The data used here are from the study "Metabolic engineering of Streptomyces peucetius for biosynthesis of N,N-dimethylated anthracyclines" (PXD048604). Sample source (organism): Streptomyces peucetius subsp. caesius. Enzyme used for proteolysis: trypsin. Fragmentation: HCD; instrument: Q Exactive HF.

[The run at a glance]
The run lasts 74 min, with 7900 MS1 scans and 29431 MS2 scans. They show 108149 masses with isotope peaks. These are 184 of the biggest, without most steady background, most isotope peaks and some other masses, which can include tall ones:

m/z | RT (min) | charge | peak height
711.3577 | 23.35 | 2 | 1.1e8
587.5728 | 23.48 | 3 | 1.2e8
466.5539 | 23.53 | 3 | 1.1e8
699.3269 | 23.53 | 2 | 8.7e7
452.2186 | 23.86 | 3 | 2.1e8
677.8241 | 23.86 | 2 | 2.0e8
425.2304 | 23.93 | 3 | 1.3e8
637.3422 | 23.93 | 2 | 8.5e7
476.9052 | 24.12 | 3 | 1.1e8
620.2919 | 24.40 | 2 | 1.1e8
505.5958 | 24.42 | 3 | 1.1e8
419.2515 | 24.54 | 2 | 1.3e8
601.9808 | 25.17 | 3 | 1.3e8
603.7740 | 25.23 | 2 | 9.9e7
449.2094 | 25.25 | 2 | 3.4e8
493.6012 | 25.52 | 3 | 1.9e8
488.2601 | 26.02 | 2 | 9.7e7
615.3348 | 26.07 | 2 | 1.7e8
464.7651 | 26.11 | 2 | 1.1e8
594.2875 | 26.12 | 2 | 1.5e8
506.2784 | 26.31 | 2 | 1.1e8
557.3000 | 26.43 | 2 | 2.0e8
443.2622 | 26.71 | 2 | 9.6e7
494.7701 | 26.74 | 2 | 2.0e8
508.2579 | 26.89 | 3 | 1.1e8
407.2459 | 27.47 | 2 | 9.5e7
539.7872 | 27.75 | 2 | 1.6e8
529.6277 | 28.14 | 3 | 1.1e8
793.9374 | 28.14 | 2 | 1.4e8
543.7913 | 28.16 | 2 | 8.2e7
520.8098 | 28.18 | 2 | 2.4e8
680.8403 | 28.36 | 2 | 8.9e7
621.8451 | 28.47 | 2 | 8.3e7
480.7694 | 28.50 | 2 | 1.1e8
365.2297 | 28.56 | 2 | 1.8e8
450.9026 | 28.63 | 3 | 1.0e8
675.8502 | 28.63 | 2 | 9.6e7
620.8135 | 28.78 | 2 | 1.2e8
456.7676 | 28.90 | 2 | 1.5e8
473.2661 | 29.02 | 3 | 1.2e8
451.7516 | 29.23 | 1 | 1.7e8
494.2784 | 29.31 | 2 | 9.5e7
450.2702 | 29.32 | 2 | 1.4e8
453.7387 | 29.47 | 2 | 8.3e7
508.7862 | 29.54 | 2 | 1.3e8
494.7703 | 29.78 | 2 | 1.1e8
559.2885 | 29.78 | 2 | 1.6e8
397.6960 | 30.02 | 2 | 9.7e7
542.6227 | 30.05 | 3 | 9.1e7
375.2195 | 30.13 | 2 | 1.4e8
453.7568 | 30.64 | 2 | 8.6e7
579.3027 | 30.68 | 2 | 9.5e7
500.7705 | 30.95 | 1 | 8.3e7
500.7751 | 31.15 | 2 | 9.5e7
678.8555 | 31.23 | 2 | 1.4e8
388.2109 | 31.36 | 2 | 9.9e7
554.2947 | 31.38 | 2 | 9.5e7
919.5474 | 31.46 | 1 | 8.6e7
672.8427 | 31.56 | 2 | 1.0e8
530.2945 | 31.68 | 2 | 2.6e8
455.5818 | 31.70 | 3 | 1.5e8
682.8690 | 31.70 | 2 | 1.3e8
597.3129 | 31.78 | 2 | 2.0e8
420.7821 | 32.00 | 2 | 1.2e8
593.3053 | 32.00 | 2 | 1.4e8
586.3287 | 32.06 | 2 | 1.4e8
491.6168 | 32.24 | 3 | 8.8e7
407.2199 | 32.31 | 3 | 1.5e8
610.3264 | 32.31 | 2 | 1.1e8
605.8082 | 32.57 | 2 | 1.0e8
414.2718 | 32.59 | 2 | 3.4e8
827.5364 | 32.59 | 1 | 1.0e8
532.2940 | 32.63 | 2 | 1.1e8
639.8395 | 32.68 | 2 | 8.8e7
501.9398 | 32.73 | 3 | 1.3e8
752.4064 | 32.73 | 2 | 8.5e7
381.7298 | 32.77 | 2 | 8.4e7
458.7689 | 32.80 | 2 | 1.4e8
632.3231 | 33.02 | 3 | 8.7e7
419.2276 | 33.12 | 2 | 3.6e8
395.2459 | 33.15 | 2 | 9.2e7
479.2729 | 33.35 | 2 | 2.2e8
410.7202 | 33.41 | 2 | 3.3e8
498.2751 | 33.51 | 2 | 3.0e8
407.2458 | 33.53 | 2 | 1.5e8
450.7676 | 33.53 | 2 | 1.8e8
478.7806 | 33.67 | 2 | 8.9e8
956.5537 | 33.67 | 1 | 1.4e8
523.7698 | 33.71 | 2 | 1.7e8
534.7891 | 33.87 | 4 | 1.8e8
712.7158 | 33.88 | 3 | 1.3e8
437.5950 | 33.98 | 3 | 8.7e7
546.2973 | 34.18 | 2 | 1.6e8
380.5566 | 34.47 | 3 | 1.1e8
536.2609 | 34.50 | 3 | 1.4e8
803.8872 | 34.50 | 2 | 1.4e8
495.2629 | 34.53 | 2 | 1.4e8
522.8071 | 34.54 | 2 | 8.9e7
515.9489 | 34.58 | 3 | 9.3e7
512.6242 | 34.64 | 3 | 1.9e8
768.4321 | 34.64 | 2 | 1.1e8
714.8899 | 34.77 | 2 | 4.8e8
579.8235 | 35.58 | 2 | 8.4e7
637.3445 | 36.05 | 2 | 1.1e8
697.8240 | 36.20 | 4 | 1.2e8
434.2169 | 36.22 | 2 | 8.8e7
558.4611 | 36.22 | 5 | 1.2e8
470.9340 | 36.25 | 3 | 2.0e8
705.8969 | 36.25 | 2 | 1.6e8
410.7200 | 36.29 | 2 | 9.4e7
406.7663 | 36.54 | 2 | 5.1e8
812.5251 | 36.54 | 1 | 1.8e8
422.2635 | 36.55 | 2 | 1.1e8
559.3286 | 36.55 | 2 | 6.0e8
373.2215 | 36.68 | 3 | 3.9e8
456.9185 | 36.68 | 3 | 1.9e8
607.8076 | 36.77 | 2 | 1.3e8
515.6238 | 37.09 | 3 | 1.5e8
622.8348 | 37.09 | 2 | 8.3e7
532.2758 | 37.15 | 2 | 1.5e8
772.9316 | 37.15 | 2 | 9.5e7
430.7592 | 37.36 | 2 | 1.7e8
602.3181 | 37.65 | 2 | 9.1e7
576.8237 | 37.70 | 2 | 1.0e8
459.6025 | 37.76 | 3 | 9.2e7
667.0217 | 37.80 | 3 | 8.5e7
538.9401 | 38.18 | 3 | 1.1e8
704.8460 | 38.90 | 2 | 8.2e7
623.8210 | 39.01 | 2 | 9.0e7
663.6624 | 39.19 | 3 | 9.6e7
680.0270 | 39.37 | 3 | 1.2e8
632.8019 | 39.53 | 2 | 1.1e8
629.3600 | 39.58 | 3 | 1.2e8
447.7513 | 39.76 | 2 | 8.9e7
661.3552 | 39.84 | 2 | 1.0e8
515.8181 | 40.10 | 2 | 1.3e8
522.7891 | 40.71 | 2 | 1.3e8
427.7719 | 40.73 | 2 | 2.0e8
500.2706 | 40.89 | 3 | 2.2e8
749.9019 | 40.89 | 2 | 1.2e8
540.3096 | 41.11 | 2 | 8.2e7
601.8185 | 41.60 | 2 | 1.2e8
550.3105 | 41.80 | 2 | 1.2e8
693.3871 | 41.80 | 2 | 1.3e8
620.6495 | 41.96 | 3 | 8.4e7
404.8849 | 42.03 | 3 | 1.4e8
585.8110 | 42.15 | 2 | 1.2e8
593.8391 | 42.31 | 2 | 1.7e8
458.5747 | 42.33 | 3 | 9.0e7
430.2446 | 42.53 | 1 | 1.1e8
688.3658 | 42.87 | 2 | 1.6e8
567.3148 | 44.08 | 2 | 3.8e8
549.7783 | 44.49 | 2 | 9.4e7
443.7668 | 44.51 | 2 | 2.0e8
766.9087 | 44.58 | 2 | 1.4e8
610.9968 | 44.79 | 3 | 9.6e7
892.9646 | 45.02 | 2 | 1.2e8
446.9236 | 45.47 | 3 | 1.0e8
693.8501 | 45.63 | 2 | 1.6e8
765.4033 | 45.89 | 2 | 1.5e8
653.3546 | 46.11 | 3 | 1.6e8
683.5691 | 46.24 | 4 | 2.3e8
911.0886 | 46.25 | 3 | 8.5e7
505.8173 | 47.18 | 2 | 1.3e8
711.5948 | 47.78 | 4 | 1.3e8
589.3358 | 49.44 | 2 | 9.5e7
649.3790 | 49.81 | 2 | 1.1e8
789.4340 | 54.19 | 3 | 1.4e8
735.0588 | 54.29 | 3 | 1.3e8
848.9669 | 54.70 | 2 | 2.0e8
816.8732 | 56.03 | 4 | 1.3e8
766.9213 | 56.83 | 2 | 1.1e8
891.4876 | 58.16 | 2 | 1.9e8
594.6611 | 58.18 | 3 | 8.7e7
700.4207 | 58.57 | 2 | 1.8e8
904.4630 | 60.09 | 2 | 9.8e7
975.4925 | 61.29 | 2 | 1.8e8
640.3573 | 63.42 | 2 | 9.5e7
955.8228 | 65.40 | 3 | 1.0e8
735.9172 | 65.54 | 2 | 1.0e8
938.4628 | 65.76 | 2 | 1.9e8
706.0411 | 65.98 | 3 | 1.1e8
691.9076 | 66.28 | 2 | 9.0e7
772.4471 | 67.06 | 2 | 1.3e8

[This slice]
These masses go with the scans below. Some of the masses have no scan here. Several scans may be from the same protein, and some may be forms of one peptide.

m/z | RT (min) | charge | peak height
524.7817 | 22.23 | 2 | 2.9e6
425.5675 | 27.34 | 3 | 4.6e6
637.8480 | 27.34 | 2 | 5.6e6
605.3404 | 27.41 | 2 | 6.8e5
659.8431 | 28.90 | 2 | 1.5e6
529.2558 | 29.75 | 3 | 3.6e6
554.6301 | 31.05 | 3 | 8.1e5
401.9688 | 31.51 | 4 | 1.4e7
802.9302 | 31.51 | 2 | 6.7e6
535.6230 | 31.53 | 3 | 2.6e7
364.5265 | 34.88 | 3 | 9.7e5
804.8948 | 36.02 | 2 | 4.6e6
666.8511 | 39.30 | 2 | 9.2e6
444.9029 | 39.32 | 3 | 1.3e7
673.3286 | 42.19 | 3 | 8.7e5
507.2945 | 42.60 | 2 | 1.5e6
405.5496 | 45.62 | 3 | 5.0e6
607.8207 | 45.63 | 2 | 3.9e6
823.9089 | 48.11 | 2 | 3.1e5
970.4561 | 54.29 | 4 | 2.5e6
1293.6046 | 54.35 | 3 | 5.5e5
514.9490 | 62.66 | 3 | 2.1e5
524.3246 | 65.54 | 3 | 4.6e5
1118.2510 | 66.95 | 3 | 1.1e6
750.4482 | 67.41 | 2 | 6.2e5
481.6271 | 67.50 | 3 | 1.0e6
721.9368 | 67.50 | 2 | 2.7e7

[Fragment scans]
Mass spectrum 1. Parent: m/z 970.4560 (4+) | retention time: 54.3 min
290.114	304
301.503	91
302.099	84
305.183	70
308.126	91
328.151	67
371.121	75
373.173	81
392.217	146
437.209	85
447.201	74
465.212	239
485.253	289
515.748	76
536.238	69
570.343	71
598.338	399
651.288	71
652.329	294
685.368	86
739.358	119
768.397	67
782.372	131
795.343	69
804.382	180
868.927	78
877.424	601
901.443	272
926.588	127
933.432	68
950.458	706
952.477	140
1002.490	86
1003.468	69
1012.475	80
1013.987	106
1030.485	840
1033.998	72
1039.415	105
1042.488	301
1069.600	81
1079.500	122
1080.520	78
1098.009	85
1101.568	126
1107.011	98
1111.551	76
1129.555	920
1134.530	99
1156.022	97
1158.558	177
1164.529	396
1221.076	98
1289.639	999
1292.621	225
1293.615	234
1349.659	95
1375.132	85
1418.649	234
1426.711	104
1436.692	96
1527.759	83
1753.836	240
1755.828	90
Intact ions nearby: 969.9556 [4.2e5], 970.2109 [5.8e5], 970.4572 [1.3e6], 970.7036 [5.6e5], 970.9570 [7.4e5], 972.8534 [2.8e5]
Annotated peaks:
1289.639	y12
1129.555	b10
1030.485	b9
950.458	y9
877.424	y16²⁺
598.338	b5
1164.529	y21²⁺
290.114	int. YGS-H2O
1042.488	y19²⁺
652.329	y6
485.253	b4
901.443	b8
1753.836	y16
465.212	int. PETH
1418.649	b13-H2O
1293.615	b11 isotope
1292.621	b11
392.217	y4
1079.500	y10
739.358	y7
1013.987	y18²⁺
1426.711	y13
1221.076	y22²⁺
1107.011	y20²⁺
1156.022	y21-NH3²⁺
1436.692	b13
1349.659	b12
308.126	int. YGS
685.368	b6
1002.490	a9
1098.009	y20-H2O²⁺
302.099	int. DEG
1527.759	y14
373.173	int. GSID
1012.475	b9-H2O
515.748	b9²⁺
1111.551	b10-H2O
570.343	a5
305.183	y3
933.432	b25³⁺
768.397	b7-H2O
328.151	int. PET
Peptide matches:
- TFVHISTDEVYGSIDEGSWPETHPLEPNSPYSSAK via the M+2 peak (0.99)

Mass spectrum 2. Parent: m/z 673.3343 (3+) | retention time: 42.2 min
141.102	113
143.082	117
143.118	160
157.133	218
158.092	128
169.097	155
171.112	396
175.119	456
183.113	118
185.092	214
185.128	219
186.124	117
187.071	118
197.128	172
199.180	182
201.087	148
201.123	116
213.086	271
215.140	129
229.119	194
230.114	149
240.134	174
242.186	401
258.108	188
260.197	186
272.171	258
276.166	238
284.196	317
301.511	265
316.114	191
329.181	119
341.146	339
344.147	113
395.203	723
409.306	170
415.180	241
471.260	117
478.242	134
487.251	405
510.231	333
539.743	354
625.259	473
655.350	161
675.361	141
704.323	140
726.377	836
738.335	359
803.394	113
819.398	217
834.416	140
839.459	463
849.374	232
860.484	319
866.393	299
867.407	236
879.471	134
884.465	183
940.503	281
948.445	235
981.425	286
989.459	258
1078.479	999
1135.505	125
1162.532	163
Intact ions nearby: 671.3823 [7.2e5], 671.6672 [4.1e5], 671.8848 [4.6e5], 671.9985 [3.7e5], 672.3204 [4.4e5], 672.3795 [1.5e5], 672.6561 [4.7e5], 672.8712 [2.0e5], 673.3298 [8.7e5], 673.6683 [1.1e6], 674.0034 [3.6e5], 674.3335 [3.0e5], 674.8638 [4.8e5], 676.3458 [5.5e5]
Annotated peaks:
1078.479	y9
726.377	b8
395.203	y3
625.259	y5
839.459	b9
175.119	y1
487.251	b5
738.335	y6
539.743	y9²⁺
341.146	int. PDQ
510.231	y4
866.393	y7
981.425	y8
940.503	b10
213.086	int. DP
849.374	y7-NH3
185.128	int. AL
157.133	int. AL-CO
185.092	int. DP-CO
229.119	int. LD
240.134	int. PAA
197.128	int. LT-H2O
655.350	b7
169.097	b2-NH3
215.140	int. LT
158.092	y1-NH3
143.082	int. AA
186.124	b2
201.123	int. LD-CO
344.147	int. LDD
803.394	b16-H2O²⁺
Peptide matches:
- KGSVDPAALTPDQLDDYGR (0.99)

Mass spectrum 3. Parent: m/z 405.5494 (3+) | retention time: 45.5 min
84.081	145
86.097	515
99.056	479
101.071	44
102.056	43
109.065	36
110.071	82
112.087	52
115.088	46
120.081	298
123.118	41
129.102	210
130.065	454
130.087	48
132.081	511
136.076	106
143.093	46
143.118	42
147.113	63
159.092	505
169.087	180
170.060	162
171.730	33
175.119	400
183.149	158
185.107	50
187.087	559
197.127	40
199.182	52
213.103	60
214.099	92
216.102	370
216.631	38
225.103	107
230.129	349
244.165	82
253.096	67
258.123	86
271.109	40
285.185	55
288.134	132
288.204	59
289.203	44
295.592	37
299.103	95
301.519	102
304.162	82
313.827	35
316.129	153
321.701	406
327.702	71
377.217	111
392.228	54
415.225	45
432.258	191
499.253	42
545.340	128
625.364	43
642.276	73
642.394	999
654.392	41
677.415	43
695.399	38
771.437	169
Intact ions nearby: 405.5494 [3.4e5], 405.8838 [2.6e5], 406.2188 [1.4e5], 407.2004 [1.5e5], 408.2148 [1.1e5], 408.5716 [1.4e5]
Annotated peaks:
642.394	y5
86.097	L/I immonium
159.092	W immonium
321.701	y5²⁺
175.119	y1
230.129	a2
432.258	y3
771.437	y6
316.129	int. WE
84.081	K-NH3 immonium
288.134	int. WE-CO
545.340	y4
377.217	y6-H2O²⁺
258.123	b2
304.162	y2
112.087	R-NH3 immonium
625.364	y5-NH3
102.056	E immonium
216.631	y3²⁺
Peptide matches:
- AWWEPLKER (0.99)

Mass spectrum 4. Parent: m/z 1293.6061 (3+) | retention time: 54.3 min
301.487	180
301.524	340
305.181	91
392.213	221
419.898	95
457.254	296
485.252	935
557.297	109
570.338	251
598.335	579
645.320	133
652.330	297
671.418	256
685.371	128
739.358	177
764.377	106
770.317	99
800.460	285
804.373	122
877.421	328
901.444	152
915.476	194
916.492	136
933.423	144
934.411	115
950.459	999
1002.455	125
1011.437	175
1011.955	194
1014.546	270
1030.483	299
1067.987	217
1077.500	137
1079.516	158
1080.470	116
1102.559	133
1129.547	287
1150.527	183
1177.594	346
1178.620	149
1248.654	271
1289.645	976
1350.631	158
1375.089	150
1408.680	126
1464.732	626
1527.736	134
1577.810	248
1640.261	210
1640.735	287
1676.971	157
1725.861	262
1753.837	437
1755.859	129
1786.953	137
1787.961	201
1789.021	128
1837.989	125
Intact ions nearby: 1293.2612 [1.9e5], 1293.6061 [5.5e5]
Annotated peaks:
950.459	y9
1289.645	y12
485.252	b4
598.335	b5
1753.837	y16
877.421	y16²⁺
1030.483	b9
652.330	y6
457.254	a4
1129.547	b10
570.338	a5
392.213	y4
1640.261	y30²⁺
739.358	y7
1079.516	y10
901.444	b8
933.423	y9-NH3
1527.736	y14
645.320	y12²⁺
685.371	b6
1408.680	y13-H2O
764.377	y14²⁺
305.181	y3
Peptide matches:
- TFVHISTDEVYGSIDEGSWPETHPLEPNSPYSSAK via the M+2 peak (0.90)

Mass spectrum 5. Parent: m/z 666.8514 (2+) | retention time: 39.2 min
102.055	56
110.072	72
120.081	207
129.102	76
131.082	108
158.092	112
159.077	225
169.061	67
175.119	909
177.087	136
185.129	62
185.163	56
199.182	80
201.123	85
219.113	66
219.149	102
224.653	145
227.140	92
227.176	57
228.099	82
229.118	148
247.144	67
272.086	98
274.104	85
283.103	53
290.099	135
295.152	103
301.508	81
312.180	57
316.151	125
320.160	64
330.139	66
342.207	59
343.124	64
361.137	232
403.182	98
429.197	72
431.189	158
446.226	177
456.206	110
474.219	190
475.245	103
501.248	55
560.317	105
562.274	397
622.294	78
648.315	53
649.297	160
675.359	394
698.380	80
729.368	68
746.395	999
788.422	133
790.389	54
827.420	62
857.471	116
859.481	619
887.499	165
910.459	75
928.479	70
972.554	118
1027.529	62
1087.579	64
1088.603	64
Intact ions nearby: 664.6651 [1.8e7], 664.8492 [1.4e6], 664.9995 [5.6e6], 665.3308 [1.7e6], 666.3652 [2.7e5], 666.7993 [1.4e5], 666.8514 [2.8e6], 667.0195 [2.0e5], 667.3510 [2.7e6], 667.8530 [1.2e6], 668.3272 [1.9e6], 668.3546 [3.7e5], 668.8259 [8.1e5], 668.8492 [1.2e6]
Annotated peaks:
746.395	y6
175.119	y1
859.481	y7
562.274	y4
675.359	y5
361.137	b4
159.077	b2
474.219	b5
446.226	a5
229.118	int. DL
290.099	int. SSD
316.151	int. SDL
972.554	y8
158.092	y1-NH3
456.206	b5-H2O
131.082	a2
295.152	y2-NH3
475.245	y3
403.182	int. SSDL
272.086	int. SSD-H2O
201.123	int. LS
228.099	b3-H2O
199.182	int. LI-CO
110.072	H immonium
729.368	y6-NH3
1087.579	y9
343.124	b4-H2O
185.129	int. IA
227.176	int. LI
312.180	y2
501.248	int. LSYH
Peptide matches:
- ASSDLIALSYHR (0.99)

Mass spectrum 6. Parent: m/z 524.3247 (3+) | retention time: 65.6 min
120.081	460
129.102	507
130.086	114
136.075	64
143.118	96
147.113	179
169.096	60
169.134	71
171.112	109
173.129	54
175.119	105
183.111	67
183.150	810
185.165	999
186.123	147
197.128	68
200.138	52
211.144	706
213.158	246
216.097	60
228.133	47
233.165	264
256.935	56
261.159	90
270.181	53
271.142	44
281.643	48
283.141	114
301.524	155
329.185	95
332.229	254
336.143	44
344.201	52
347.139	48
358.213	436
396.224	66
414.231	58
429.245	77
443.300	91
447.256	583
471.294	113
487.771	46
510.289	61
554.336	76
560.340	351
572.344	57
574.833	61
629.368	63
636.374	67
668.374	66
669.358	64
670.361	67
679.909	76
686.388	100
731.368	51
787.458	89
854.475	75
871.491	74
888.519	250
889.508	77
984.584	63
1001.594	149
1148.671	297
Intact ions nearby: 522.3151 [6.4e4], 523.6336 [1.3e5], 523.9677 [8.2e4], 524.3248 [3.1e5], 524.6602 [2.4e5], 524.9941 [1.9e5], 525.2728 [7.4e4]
Annotated peaks:
185.165	a2
183.150	int. IP-CO
211.144	int. IP
447.256	y4
129.102	y1-H2O
120.081	F immonium
358.213	int. PLF
560.340	y5
1148.671	y10
233.165	int. LF-CO
332.229	y3
888.519	y8
213.158	b2
147.113	y1
1001.594	y9
186.123	int. GK
130.086	y1-NH3
471.294	int. IPLF
686.388	int. PLFITN
261.159	int. LF
787.458	y7
429.245	y4-H2O
679.909	y12²⁺
871.491	y8-NH3
984.584	y9-NH3
574.833	y10²⁺
216.097	int. TN
414.231	int. LDGK
572.344	int. PLFIT
200.138	int. NL-CO
228.133	int. NL
Peptide matches:
- VIPLFITNLLDGKK (0.99)

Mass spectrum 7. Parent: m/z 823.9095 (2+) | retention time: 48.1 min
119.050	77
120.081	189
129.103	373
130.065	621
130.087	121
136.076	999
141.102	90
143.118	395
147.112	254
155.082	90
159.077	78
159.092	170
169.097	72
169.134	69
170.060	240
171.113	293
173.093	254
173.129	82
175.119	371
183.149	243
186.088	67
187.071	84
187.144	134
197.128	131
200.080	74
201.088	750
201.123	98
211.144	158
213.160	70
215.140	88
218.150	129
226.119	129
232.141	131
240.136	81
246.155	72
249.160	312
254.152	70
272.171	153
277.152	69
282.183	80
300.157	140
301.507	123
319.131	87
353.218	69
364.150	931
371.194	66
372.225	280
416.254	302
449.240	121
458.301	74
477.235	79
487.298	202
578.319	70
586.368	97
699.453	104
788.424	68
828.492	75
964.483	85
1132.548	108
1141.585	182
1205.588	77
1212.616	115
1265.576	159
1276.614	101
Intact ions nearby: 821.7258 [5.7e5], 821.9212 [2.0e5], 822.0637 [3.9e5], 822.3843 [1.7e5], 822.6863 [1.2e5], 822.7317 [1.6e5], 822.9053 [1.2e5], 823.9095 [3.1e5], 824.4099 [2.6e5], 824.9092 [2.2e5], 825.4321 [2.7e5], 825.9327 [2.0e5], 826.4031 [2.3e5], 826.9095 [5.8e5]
Annotated peaks:
143.118	a2
175.119	y1
171.113	b2
487.298	y5
1141.585	y11-CH4SO
300.157	b3
232.141	y2
1212.616	y12-CH4SO
699.453	y7
1276.614	y12
586.368	y6
1205.588	y11
828.492	y8
371.194	b4
Peptide matches:
- AVEAADDM(+15.99)ELVAALGR (0.99)

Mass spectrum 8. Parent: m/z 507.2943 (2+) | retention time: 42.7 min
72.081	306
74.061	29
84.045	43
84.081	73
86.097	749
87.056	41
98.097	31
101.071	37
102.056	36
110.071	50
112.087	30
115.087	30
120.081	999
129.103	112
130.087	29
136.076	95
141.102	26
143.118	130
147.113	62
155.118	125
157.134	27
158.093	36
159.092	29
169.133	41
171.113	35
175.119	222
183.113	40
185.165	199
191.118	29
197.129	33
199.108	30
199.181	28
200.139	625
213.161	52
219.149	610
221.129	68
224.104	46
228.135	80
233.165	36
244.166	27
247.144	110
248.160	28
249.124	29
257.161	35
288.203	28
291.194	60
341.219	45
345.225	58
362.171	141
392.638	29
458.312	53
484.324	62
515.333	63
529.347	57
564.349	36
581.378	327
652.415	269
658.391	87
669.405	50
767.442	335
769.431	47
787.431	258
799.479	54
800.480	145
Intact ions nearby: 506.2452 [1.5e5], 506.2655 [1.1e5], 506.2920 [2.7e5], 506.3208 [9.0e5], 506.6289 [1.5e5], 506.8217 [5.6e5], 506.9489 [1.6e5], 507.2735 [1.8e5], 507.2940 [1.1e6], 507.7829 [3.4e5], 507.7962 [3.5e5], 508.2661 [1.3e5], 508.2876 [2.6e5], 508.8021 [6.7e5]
Annotated peaks:
120.081	F immonium
86.097	L/I immonium
219.149	a2
767.442	y7
581.378	y5
72.081	V immonium
652.415	y6
175.119	y1
185.165	int. VL-CO
362.171	b3
247.144	b2
484.324	y4
291.194	y5²⁺
213.161	int. VL
169.133	int. PV-CO
158.093	y1-NH3
564.349	y5-NH3
197.129	int. PV
112.087	R-NH3 immonium
288.203	y2
Peptide matches:
- FVDAPPVLR (0.99)

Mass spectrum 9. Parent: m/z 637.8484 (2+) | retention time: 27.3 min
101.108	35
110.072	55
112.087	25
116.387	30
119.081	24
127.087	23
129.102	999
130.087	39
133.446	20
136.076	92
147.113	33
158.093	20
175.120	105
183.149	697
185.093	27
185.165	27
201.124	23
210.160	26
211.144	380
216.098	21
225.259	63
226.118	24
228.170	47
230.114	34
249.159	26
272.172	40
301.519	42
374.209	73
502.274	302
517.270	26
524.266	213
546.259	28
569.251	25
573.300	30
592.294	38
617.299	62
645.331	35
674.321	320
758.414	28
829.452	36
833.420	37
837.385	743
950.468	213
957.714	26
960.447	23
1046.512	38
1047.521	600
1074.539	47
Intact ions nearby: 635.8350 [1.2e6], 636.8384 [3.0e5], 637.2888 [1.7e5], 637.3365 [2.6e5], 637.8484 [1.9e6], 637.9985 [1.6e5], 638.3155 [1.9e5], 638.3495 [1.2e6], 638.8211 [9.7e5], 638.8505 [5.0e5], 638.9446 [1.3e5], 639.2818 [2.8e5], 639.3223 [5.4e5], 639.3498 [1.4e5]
Annotated peaks:
837.385	y8
1047.521	y10
211.144	b2-NH3
674.321	y7
502.274	y5
524.266	y10²⁺
950.468	y9
175.120	y1
136.076	Y immonium
374.209	int. PLY
617.299	y6
228.170	b2
101.108	a1
546.259	int. PLYGD
210.160	b2-H2O
112.087	R-NH3 immonium
158.093	y1-NH3
Peptide matches:
- KVPLYGDGGNVR (0.99)
Apparently also in the isolation window: TTGGMALQASSPR [z=2] - y2 272.172, y5 517.270, y6 645.331, y7 758.414, y8 829.452, y11 1074.539

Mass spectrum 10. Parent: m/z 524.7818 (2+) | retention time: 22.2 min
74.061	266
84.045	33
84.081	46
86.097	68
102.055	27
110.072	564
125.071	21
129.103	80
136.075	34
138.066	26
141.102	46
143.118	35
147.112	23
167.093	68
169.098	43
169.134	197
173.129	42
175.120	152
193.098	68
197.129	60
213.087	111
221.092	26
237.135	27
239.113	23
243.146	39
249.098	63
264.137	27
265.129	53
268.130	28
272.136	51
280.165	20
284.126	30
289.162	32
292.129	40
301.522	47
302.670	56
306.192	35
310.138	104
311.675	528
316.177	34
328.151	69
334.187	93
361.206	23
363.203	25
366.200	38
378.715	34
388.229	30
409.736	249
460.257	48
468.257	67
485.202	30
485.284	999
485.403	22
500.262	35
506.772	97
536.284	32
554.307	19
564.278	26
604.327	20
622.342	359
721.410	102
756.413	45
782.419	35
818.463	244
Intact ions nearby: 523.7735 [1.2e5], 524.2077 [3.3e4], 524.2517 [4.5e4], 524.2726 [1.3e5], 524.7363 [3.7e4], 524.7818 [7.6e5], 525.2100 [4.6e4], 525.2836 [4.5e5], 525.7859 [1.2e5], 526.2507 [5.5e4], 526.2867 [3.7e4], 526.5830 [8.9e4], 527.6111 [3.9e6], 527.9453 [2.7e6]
Annotated peaks:
485.284	y4
110.072	H immonium
311.675	y5²⁺
622.342	y5
74.061	T immonium
409.736	y7²⁺
818.463	y7
169.134	int. PV-CO
175.120	y1
213.087	b2-H2O
310.138	b3-H2O
721.410	y6
334.187	int. PVH
328.151	b3
468.257	y4-NH3
197.129	int. PV
272.136	y2-NH3
460.257	y8²⁺
243.146	y4²⁺
289.162	y2
536.284	a5
388.229	y3
237.135	int. VH
102.055	a1
564.278	b5
361.206	y6²⁺
Peptide matches:
- (+42.01)-STPVHPVNR (0.99)

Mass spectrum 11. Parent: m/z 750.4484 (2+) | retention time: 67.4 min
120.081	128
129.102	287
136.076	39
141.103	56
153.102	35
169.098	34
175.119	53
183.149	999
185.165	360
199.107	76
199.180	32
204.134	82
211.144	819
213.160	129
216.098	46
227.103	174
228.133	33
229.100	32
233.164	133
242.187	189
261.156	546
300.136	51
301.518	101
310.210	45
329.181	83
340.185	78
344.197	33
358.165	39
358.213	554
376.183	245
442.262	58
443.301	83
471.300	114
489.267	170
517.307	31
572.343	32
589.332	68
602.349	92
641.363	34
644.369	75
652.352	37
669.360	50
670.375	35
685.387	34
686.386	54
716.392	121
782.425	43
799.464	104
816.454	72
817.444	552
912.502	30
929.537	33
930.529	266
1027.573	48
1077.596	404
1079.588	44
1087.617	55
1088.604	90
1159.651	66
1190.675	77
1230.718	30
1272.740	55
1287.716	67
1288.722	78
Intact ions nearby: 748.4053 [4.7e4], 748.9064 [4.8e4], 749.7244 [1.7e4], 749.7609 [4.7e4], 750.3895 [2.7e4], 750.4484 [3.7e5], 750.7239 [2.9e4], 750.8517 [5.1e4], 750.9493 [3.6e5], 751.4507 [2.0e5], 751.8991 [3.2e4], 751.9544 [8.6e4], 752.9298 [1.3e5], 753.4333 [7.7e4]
Against scan 6, this peptide measures about 71.07 Da lighter. Shared peaks include that scan's b2. Moved by the same mass: that scan's y3 to 261.156 (y2 here), y4 to 376.183 (y3 here), y5 to 489.267 (y4 here), y7 to 716.392 (y6 here), y8 to 817.444 (y7 here).
Annotated peaks:
358.213	int. PLF
817.444	y7
261.156	y2
1077.596	y9
185.165	a2
930.529	y8
376.183	y3
489.267	y4
213.160	b2
120.081	F immonium
716.392	y6
471.300	int. IPLF
602.349	y5
329.181	int. ITN
204.134	y1
1288.722	y11 isotope
1190.675	y10
644.369	y11²⁺
1287.716	y11
686.386	int. PLFITN
310.210	b3
572.343	int. PLFIT
912.502	y8-H2O
Peptide matches:
- VIPLFITNLLDGK(+57.02) (0.55)
- VIPLFITNLLD(+57.02)GK (0.15)

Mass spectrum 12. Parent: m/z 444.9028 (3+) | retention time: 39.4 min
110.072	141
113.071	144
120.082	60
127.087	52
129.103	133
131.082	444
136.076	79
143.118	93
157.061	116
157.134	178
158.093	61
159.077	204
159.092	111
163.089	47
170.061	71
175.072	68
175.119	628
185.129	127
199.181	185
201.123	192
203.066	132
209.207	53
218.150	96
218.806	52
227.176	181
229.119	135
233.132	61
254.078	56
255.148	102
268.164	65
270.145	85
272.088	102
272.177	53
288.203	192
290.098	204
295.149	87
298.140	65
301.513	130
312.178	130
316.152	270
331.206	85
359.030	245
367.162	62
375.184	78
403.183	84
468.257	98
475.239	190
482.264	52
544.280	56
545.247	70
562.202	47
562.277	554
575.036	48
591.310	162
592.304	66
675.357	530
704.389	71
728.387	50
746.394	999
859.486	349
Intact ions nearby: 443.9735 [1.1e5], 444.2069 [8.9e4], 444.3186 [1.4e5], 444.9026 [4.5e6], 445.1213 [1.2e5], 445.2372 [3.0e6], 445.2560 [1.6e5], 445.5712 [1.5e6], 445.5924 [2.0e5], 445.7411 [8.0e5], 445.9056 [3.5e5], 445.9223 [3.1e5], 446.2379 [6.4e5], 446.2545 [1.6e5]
Same neutral mass as scan 5, at another charge and at about the same time. Shared peaks include that scan's b2, y1, y2, y3, y4, y5, y6 and y7.
Annotated peaks:
746.394	y6
175.119	y1
562.277	y4
675.357	y5
131.082	a2
859.486	y7
316.152	int. SDL
159.077	b2
290.098	int. SSD
201.123	int. LS
475.239	y3
199.181	int. LI-CO
227.176	int. LI
157.134	int. IA-CO
110.072	H immonium
229.119	int. DL
203.066	int. SD
312.178	y2
185.129	int. IA
157.061	int. SS-H2O
272.088	int. SSD-H2O
295.149	y2-NH3
403.183	int. SSDL
136.076	Y immonium
545.247	y4-NH3
175.072	int. SS
298.140	int. SDL-H2O
158.093	y1-NH3
728.387	y6-H2O
Peptide matches:
- ASSDLIALSYHR (0.99)

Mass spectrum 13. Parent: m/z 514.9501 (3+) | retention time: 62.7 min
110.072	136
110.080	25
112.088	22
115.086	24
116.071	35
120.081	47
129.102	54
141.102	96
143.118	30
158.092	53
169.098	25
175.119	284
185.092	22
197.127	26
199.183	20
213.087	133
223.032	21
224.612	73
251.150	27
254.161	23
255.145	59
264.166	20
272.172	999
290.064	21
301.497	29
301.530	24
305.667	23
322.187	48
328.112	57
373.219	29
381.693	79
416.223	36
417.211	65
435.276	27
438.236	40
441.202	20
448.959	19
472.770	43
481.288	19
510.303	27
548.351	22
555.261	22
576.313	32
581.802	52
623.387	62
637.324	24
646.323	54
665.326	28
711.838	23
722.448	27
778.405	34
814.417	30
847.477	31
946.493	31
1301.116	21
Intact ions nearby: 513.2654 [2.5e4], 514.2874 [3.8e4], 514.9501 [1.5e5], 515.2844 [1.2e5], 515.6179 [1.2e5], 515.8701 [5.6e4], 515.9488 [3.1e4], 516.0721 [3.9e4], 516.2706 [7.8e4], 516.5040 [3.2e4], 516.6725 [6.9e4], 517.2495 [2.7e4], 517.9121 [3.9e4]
Annotated peaks:
272.172	y2
175.119	y1
110.072	H immonium
213.087	int. PD
141.102	a2
417.211	b8²⁺
255.145	y2-NH3
328.112	int. PDD
158.092	y1-NH3
322.187	int. LAH
946.493	b9
847.477	y7
251.150	int. HL
169.098	b2
254.161	y2-H2O
112.088	R-NH3 immonium
185.092	int. PD-CO
Peptide matches:
- APDDLLAHLLPDPR (0.90)

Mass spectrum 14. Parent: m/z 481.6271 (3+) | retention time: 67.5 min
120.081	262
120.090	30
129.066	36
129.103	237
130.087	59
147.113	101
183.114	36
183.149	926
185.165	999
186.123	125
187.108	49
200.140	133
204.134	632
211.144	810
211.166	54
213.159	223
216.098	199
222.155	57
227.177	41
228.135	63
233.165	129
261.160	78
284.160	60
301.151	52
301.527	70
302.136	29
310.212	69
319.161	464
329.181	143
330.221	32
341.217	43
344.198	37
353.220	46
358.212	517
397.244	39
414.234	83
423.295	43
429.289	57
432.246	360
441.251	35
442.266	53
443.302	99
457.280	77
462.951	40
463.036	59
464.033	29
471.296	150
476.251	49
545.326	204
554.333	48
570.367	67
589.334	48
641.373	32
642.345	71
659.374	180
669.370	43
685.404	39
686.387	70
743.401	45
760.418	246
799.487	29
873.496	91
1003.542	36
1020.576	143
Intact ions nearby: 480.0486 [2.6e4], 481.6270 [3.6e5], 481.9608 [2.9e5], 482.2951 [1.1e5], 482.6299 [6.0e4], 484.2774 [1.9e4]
Against scan 6, this peptide measures about 128.09 Da lighter. Recurring here: scan 6's b2 and y1. Moved by the same mass: scan 6's y3 to 204.134 (y2 here), y4 to 319.161 (y3 here), y5 to 432.246 (y4 here), y7 to 659.374 (y6 here), y8 to 760.418 (y7 here).
Annotated peaks:
185.165	a2
183.149	int. IP-CO
211.144	int. IP
204.134	y2
358.212	int. PLF
319.161	y3
432.246	y4
120.081	F immonium
760.418	y7
129.103	y1-H2O
213.159	b2
545.326	y5
216.098	int. TN
659.374	y6
471.296	int. IPLF
1020.576	y9
329.181	int. ITN
200.140	int. NL-CO
233.165	int. LF-CO
186.123	y2-H2O
147.113	y1
873.496	y8
414.234	y4-H2O
261.160	int. LF
642.345	y6-NH3
686.387	int. PLFITN
310.212	b3
570.367	b5
228.135	int. NL
130.087	y1-NH3
442.266	int. ITNL
301.151	y3-H2O
187.108	y2-NH3
476.251	int. FITN
743.401	y7-NH3
341.217	int. NLL
423.295	b4
227.177	int. LL
1003.542	y9-NH3
302.136	y3-NH3
Peptide matches:
- VIPLFITNLLDGK (0.99)

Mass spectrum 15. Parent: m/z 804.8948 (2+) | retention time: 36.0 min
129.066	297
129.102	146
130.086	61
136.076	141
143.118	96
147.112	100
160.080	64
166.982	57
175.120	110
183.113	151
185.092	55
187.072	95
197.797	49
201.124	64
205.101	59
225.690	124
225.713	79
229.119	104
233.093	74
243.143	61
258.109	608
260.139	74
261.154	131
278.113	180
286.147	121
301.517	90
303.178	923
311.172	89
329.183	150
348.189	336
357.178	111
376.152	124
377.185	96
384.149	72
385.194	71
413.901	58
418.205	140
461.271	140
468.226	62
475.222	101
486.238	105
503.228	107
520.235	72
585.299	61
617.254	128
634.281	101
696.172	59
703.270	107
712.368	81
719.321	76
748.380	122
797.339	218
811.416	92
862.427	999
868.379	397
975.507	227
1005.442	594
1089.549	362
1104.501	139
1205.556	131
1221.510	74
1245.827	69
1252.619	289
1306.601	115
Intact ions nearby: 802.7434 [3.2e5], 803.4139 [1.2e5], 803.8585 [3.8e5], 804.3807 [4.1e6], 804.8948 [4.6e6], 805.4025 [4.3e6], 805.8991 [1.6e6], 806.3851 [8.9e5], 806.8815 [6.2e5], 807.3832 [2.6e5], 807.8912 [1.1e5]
Annotated peaks:
862.427	y9
258.109	b3
1089.549	y11
348.189	y3
129.066	b2
1252.619	y12
975.507	y10
278.113	int. YN
183.113	int. LS-H2O
329.183	a4
129.102	y1-H2O
136.076	Y immonium
461.271	y4
261.154	y2
617.254	b6-NH3
748.380	y7
357.178	b4
229.119	int. EV
634.281	b6
147.112	y1
187.072	int. GE
520.235	b5
201.124	int. LS
130.086	y1-NH3
243.143	y2-H2O
Peptide matches:
- AGEVYNIGGGTELSNK (0.90)

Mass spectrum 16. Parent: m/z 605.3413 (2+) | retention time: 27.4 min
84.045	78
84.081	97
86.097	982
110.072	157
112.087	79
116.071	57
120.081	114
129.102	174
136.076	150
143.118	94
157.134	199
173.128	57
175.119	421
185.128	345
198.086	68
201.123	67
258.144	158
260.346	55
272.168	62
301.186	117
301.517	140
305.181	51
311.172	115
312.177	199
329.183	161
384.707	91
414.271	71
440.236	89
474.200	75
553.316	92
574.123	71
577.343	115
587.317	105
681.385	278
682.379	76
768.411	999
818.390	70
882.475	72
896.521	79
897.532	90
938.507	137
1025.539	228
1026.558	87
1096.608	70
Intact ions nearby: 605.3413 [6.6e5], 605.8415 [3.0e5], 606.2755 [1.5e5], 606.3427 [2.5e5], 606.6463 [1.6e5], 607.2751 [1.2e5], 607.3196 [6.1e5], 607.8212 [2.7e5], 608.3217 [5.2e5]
Annotated peaks:
86.097	L/I immonium
175.119	y1
185.128	b2
1025.539	y8
312.177	y2
157.134	a2
110.072	H immonium
897.532	y7 isotope
440.236	y7-NH3²⁺
896.521	y7
112.087	R-NH3 immonium
84.045	E-H2O immonium
1096.608	y9
Peptide matches:
- LAESLREVHR (0.60)

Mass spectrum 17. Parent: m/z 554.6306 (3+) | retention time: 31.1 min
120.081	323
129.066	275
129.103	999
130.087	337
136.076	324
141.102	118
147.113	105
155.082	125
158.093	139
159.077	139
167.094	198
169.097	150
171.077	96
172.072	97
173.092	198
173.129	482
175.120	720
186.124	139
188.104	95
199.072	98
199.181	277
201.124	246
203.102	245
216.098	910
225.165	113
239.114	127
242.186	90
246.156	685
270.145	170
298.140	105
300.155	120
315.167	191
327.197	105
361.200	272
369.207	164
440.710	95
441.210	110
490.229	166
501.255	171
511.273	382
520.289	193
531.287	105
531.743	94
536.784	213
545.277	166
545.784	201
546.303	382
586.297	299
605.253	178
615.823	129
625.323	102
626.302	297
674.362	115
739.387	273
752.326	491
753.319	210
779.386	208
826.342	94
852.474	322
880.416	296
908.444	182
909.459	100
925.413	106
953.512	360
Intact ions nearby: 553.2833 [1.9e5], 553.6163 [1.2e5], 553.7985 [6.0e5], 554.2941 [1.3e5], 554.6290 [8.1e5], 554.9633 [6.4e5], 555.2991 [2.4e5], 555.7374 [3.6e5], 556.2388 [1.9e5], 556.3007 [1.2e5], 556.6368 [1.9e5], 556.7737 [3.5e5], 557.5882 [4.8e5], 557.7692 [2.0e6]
Annotated peaks:
216.098	b2
175.120	y1
511.273	y4
953.512	y8
852.474	y7
626.302	y5
739.387	y6
536.784	y9-H2O²⁺
545.784	y9²⁺
315.167	b3
158.093	y1-NH3
615.823	y11-H2O²⁺
300.155	int. IDA
674.362	y12²⁺
298.140	b3-NH3
199.072	b2-NH3
188.104	a2
Peptide matches:
- TNVVGTHTLIDAAH(+57.02)R (0.75)

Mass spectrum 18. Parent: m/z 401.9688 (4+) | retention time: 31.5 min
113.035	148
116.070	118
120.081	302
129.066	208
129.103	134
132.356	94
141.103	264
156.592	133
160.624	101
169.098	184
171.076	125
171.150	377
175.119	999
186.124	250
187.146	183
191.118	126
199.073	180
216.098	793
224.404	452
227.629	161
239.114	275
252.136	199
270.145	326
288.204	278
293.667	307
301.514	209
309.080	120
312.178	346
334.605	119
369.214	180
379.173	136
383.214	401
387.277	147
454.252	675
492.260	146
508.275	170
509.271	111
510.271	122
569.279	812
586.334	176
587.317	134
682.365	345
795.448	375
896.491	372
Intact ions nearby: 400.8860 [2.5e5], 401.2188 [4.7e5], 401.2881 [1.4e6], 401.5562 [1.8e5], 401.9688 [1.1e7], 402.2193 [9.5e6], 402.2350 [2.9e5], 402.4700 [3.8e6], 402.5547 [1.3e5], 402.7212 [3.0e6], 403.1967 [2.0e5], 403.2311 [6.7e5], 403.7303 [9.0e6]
Annotated peaks:
175.119	y1
569.279	y5
216.098	b2
454.252	y4
383.214	y3
795.448	y7
896.491	y8
312.178	y2
682.365	y6
239.114	int. TH
199.073	b2-NH3
508.275	y9-H2O²⁺
227.629	y4²⁺
587.317	y11-H2O²⁺
156.592	y2²⁺
Peptide matches:
- TNVVGTHTLIDAAHR (0.99)

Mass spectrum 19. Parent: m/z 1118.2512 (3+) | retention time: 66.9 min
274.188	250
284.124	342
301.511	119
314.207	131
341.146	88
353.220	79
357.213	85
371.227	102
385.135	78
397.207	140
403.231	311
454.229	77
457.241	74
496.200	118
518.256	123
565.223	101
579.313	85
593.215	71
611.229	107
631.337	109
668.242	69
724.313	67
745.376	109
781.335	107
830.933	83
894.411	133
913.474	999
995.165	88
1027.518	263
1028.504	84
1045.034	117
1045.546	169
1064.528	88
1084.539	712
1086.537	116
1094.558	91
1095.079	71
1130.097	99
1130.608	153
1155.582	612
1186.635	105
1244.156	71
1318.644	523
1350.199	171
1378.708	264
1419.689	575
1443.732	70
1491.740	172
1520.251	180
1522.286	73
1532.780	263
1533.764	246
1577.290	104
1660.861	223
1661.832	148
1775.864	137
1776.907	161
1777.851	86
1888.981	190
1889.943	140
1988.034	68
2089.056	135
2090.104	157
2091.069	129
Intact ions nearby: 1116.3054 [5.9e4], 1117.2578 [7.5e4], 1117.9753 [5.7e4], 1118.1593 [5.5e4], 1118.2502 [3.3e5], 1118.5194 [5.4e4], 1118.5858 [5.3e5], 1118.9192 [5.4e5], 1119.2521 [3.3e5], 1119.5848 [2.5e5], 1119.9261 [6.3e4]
Annotated peaks: none made
Peptide matches: no reliable match

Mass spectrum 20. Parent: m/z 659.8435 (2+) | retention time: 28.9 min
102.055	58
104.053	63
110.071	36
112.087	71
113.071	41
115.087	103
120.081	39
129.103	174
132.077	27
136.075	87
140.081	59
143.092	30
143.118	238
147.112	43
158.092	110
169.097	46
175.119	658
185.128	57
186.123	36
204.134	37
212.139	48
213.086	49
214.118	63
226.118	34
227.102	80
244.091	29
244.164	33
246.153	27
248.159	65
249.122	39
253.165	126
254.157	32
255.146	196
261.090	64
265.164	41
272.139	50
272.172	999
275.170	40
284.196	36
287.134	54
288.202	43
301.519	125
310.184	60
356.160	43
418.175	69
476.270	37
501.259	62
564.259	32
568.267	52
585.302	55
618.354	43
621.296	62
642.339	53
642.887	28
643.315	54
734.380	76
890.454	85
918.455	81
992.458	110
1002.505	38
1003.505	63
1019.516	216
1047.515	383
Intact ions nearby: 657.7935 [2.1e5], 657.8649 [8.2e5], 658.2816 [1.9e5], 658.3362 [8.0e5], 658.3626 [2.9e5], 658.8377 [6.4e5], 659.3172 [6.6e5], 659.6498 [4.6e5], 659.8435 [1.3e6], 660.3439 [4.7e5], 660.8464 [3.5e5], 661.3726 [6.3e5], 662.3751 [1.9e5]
Annotated peaks:
272.172	y2
175.119	y1
1047.515	b8
143.118	a1
1019.516	a8
255.146	y2-NH3
158.092	y1-NH3
992.458	y8
136.075	Y immonium
918.455	b7
227.102	int. EP
734.380	y6
112.087	R-NH3 immonium
621.296	y5
310.184	b2-NH3
102.055	E immonium
585.302	b4
568.267	b4-NH3
Peptide matches:
- (+57.02)-IREELGYEPR (0.70)

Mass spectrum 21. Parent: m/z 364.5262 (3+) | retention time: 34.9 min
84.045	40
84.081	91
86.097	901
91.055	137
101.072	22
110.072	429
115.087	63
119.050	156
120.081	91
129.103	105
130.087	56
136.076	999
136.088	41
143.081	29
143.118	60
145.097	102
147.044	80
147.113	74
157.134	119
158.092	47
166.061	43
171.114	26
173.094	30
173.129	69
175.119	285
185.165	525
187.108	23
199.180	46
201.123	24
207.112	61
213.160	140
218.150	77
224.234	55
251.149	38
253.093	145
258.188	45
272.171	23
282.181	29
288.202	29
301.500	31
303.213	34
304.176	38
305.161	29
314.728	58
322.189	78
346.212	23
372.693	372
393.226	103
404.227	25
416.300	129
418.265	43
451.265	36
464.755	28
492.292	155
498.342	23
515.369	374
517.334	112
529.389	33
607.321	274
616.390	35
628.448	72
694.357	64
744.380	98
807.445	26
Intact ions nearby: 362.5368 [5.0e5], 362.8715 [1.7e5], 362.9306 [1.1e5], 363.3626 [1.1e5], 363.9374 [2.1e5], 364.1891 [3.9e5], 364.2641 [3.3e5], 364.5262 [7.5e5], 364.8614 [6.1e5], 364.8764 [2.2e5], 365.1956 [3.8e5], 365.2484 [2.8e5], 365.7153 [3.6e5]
Annotated peaks:
136.076	Y immonium
86.097	L/I immonium
110.072	H immonium
372.693	y6²⁺
175.119	y1
607.321	y5
492.292	y4
253.093	int. HD
393.226	y3
744.380	y6
120.081	F immonium
322.189	y2
207.112	a2
143.118	int. VA-CO
158.092	y1-NH3
251.149	int. IH
304.176	y2-H2O
305.161	y2-NH3
464.755	y8²⁺
171.114	int. VA
Peptide matches:
- YAIHDVAFR (0.99)

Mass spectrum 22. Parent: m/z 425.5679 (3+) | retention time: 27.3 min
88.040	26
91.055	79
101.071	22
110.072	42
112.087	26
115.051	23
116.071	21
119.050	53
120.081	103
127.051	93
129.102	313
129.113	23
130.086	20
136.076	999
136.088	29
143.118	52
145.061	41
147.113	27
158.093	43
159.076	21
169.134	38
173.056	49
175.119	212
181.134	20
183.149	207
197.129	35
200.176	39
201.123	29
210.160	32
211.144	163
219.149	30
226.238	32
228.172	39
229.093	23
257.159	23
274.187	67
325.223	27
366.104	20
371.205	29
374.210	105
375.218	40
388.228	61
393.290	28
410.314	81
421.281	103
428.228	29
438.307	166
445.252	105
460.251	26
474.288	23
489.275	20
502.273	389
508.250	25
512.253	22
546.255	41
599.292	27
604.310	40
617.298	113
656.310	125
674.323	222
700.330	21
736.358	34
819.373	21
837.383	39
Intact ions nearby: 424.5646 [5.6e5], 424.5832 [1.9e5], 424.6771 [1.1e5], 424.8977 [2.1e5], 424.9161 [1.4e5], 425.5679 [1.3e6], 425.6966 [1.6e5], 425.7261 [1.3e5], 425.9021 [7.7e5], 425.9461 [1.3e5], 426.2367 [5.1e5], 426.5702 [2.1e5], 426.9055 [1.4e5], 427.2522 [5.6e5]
Same neutral mass as scan 9, in a different charge state and at about the same time. Shared peaks include that scan's b2, y1, y5, y6, y7 and y8.
Annotated peaks:
136.076	Y immonium
502.273	y5
674.323	y7
175.119	y1
438.307	b4
211.144	b2-NH3
656.310	y7-H2O
617.298	y6
445.252	y4
374.210	int. PLY
421.281	b4-NH3
410.314	a4
274.187	y2
388.228	y3
173.056	int. GD
158.093	y1-NH3
145.061	int. GD-CO
546.255	int. PLYGD
837.383	y8
200.176	a2
228.172	b2
169.134	int. VP-CO
197.129	int. VP
210.160	b2-H2O
371.205	y3-NH3
428.228	y4-NH3
599.292	y6-H2O
325.223	b3
88.040	D immonium
112.087	R-NH3 immonium
129.113	R immonium
257.159	y2-NH3
115.051	int. GG
229.093	int. GGN
819.373	y8-H2O
Peptide matches:
- KVPLYGDGGNVR (0.99)

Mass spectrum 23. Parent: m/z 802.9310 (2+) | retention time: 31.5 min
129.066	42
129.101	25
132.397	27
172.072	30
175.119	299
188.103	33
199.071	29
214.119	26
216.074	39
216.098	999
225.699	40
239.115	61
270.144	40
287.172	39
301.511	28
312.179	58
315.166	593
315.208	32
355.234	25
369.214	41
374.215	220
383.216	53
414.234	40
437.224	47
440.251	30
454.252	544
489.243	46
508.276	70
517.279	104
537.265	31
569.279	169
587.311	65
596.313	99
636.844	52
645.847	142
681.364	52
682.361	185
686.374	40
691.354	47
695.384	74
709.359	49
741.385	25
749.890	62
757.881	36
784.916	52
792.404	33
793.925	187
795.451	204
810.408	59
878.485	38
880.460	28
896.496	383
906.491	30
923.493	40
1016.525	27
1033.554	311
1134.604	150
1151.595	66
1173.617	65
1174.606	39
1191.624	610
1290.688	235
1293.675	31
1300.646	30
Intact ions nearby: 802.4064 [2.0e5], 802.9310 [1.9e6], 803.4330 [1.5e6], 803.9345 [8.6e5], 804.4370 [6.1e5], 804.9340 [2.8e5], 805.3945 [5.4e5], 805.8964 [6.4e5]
Same neutral mass as scan 18, in a different charge state and at about the same time. Shared peaks include that scan's y1, y2, y3, y4, y5, y6, y7 and y8.
Annotated peaks:
216.098	b2
1191.624	y11
315.166	b3
454.252	y4
896.496	y8
1033.554	y9
175.119	y1
1290.688	y12
795.451	y7
793.925	prec-H2O²⁺
682.361	y6
569.279	y5
1134.604	y10
645.847	y12²⁺
517.279	y9²⁺
596.313	y11²⁺
695.384	y13²⁺
508.276	y9-H2O²⁺
1151.595	b11
587.311	y11-H2O²⁺
1173.617	y11-H2O
239.115	int. TH
810.408	b8
312.179	y2
383.216	y3
636.844	y12-H2O²⁺
681.364	a7
709.359	b7
437.224	y4-NH3
691.354	b7-H2O
414.234	b4
923.493	b9
686.374	y13-H2O²⁺
287.172	a3
1174.606	y11-NH3
878.485	y8-H2O
188.103	a2
792.404	b8-H2O
1293.675	b13
199.071	b2-NH3
1016.525	y9-NH3
214.119	int. NV
Peptide matches:
- TNVVGTHTLIDAAHR (0.99)

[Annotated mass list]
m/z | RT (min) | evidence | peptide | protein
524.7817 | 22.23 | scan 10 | (+42.01)-STPVHPVNR | -
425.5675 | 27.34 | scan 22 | KVPLYGDGGNVR | rfbB
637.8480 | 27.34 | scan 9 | KVPLYGDGGNVR | rfbB
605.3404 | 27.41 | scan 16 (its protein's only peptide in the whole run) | LAESLREVHR (uncertain) | Uncharacterized protein (A0ABY6I5W0), if the peptide is right (rests on one peptide)
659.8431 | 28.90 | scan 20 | (+57.02)-IREELGYEPR (uncertain) | rfbB, if the peptide is right
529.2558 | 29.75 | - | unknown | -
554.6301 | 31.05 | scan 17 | TNVVGTHTLIDAAH(+57.02)R (uncertain) | rfbB, if the peptide is right
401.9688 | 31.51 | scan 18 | TNVVGTHTLIDAAHR | rfbB
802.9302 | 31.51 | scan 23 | TNVVGTHTLIDAAHR | rfbB
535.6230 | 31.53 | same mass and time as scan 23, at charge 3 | TNVVGTHTLIDAAHR | rfbB
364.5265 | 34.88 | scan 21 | YAIHDVAFR | DUF2252 domain-containing protein (A0ABY6IHV1)
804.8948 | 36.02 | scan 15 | AGEVYNIGGGTELSNK | rfbB
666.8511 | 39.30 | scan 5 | ASSDLIALSYHR | rfbB
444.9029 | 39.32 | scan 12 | ASSDLIALSYHR | rfbB
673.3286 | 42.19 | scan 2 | KGSVDPAALTPDQLDDYGR | DUF2252 domain-containing protein (A0ABY6IHV1)
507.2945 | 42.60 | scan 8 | FVDAPPVLR | DUF2252 domain-containing protein (A0ABY6IHV1)
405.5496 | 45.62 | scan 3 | AWWEPLKER | rfbB
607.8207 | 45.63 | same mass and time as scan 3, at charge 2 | AWWEPLKER | rfbB
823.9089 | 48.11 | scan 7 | AVEAADDM(+15.99)ELVAALGR | -
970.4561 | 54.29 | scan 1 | TFVHISTDEVYGSIDEGSWPETHPLEPNSPYSSAK via the M+2 peak | rfbB
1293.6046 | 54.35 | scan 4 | TFVHISTDEVYGSIDEGSWPETHPLEPNSPYSSAK via the M+2 peak | rfbB
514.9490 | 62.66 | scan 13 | APDDLLAHLLPDPR | -
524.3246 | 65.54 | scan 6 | VIPLFITNLLDGKK | rfbB
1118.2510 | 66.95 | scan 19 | unknown | -
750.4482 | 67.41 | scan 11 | VIPLFITNLLDGK(+57.02) (uncertain) | rfbB, if the peptide is right
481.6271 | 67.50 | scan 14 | VIPLFITNLLDGK | rfbB
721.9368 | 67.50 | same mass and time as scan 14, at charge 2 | VIPLFITNLLDGK | rfbB

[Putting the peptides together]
- Scans 1, 3, 4, 5, 6, 9, 12, 14, 15, 18, 22 and 23: 8 peptides of dTDP-glucose 4,6-dehydratase (rfbB, A0ABY6I541). These scans cover residues 102-116, 121-167, 191-215, 236-251 and 317-325 of its 328 residues. Scans 11, 17 and 20 may belong here too.
- Scans 2, 8 and 21: 3 peptides of DUF2252 domain-containing protein (OGH68_18800, A0ABY6IHV1). These scans cover residues 273-281, 313-321 and 412-430 of its 496 residues.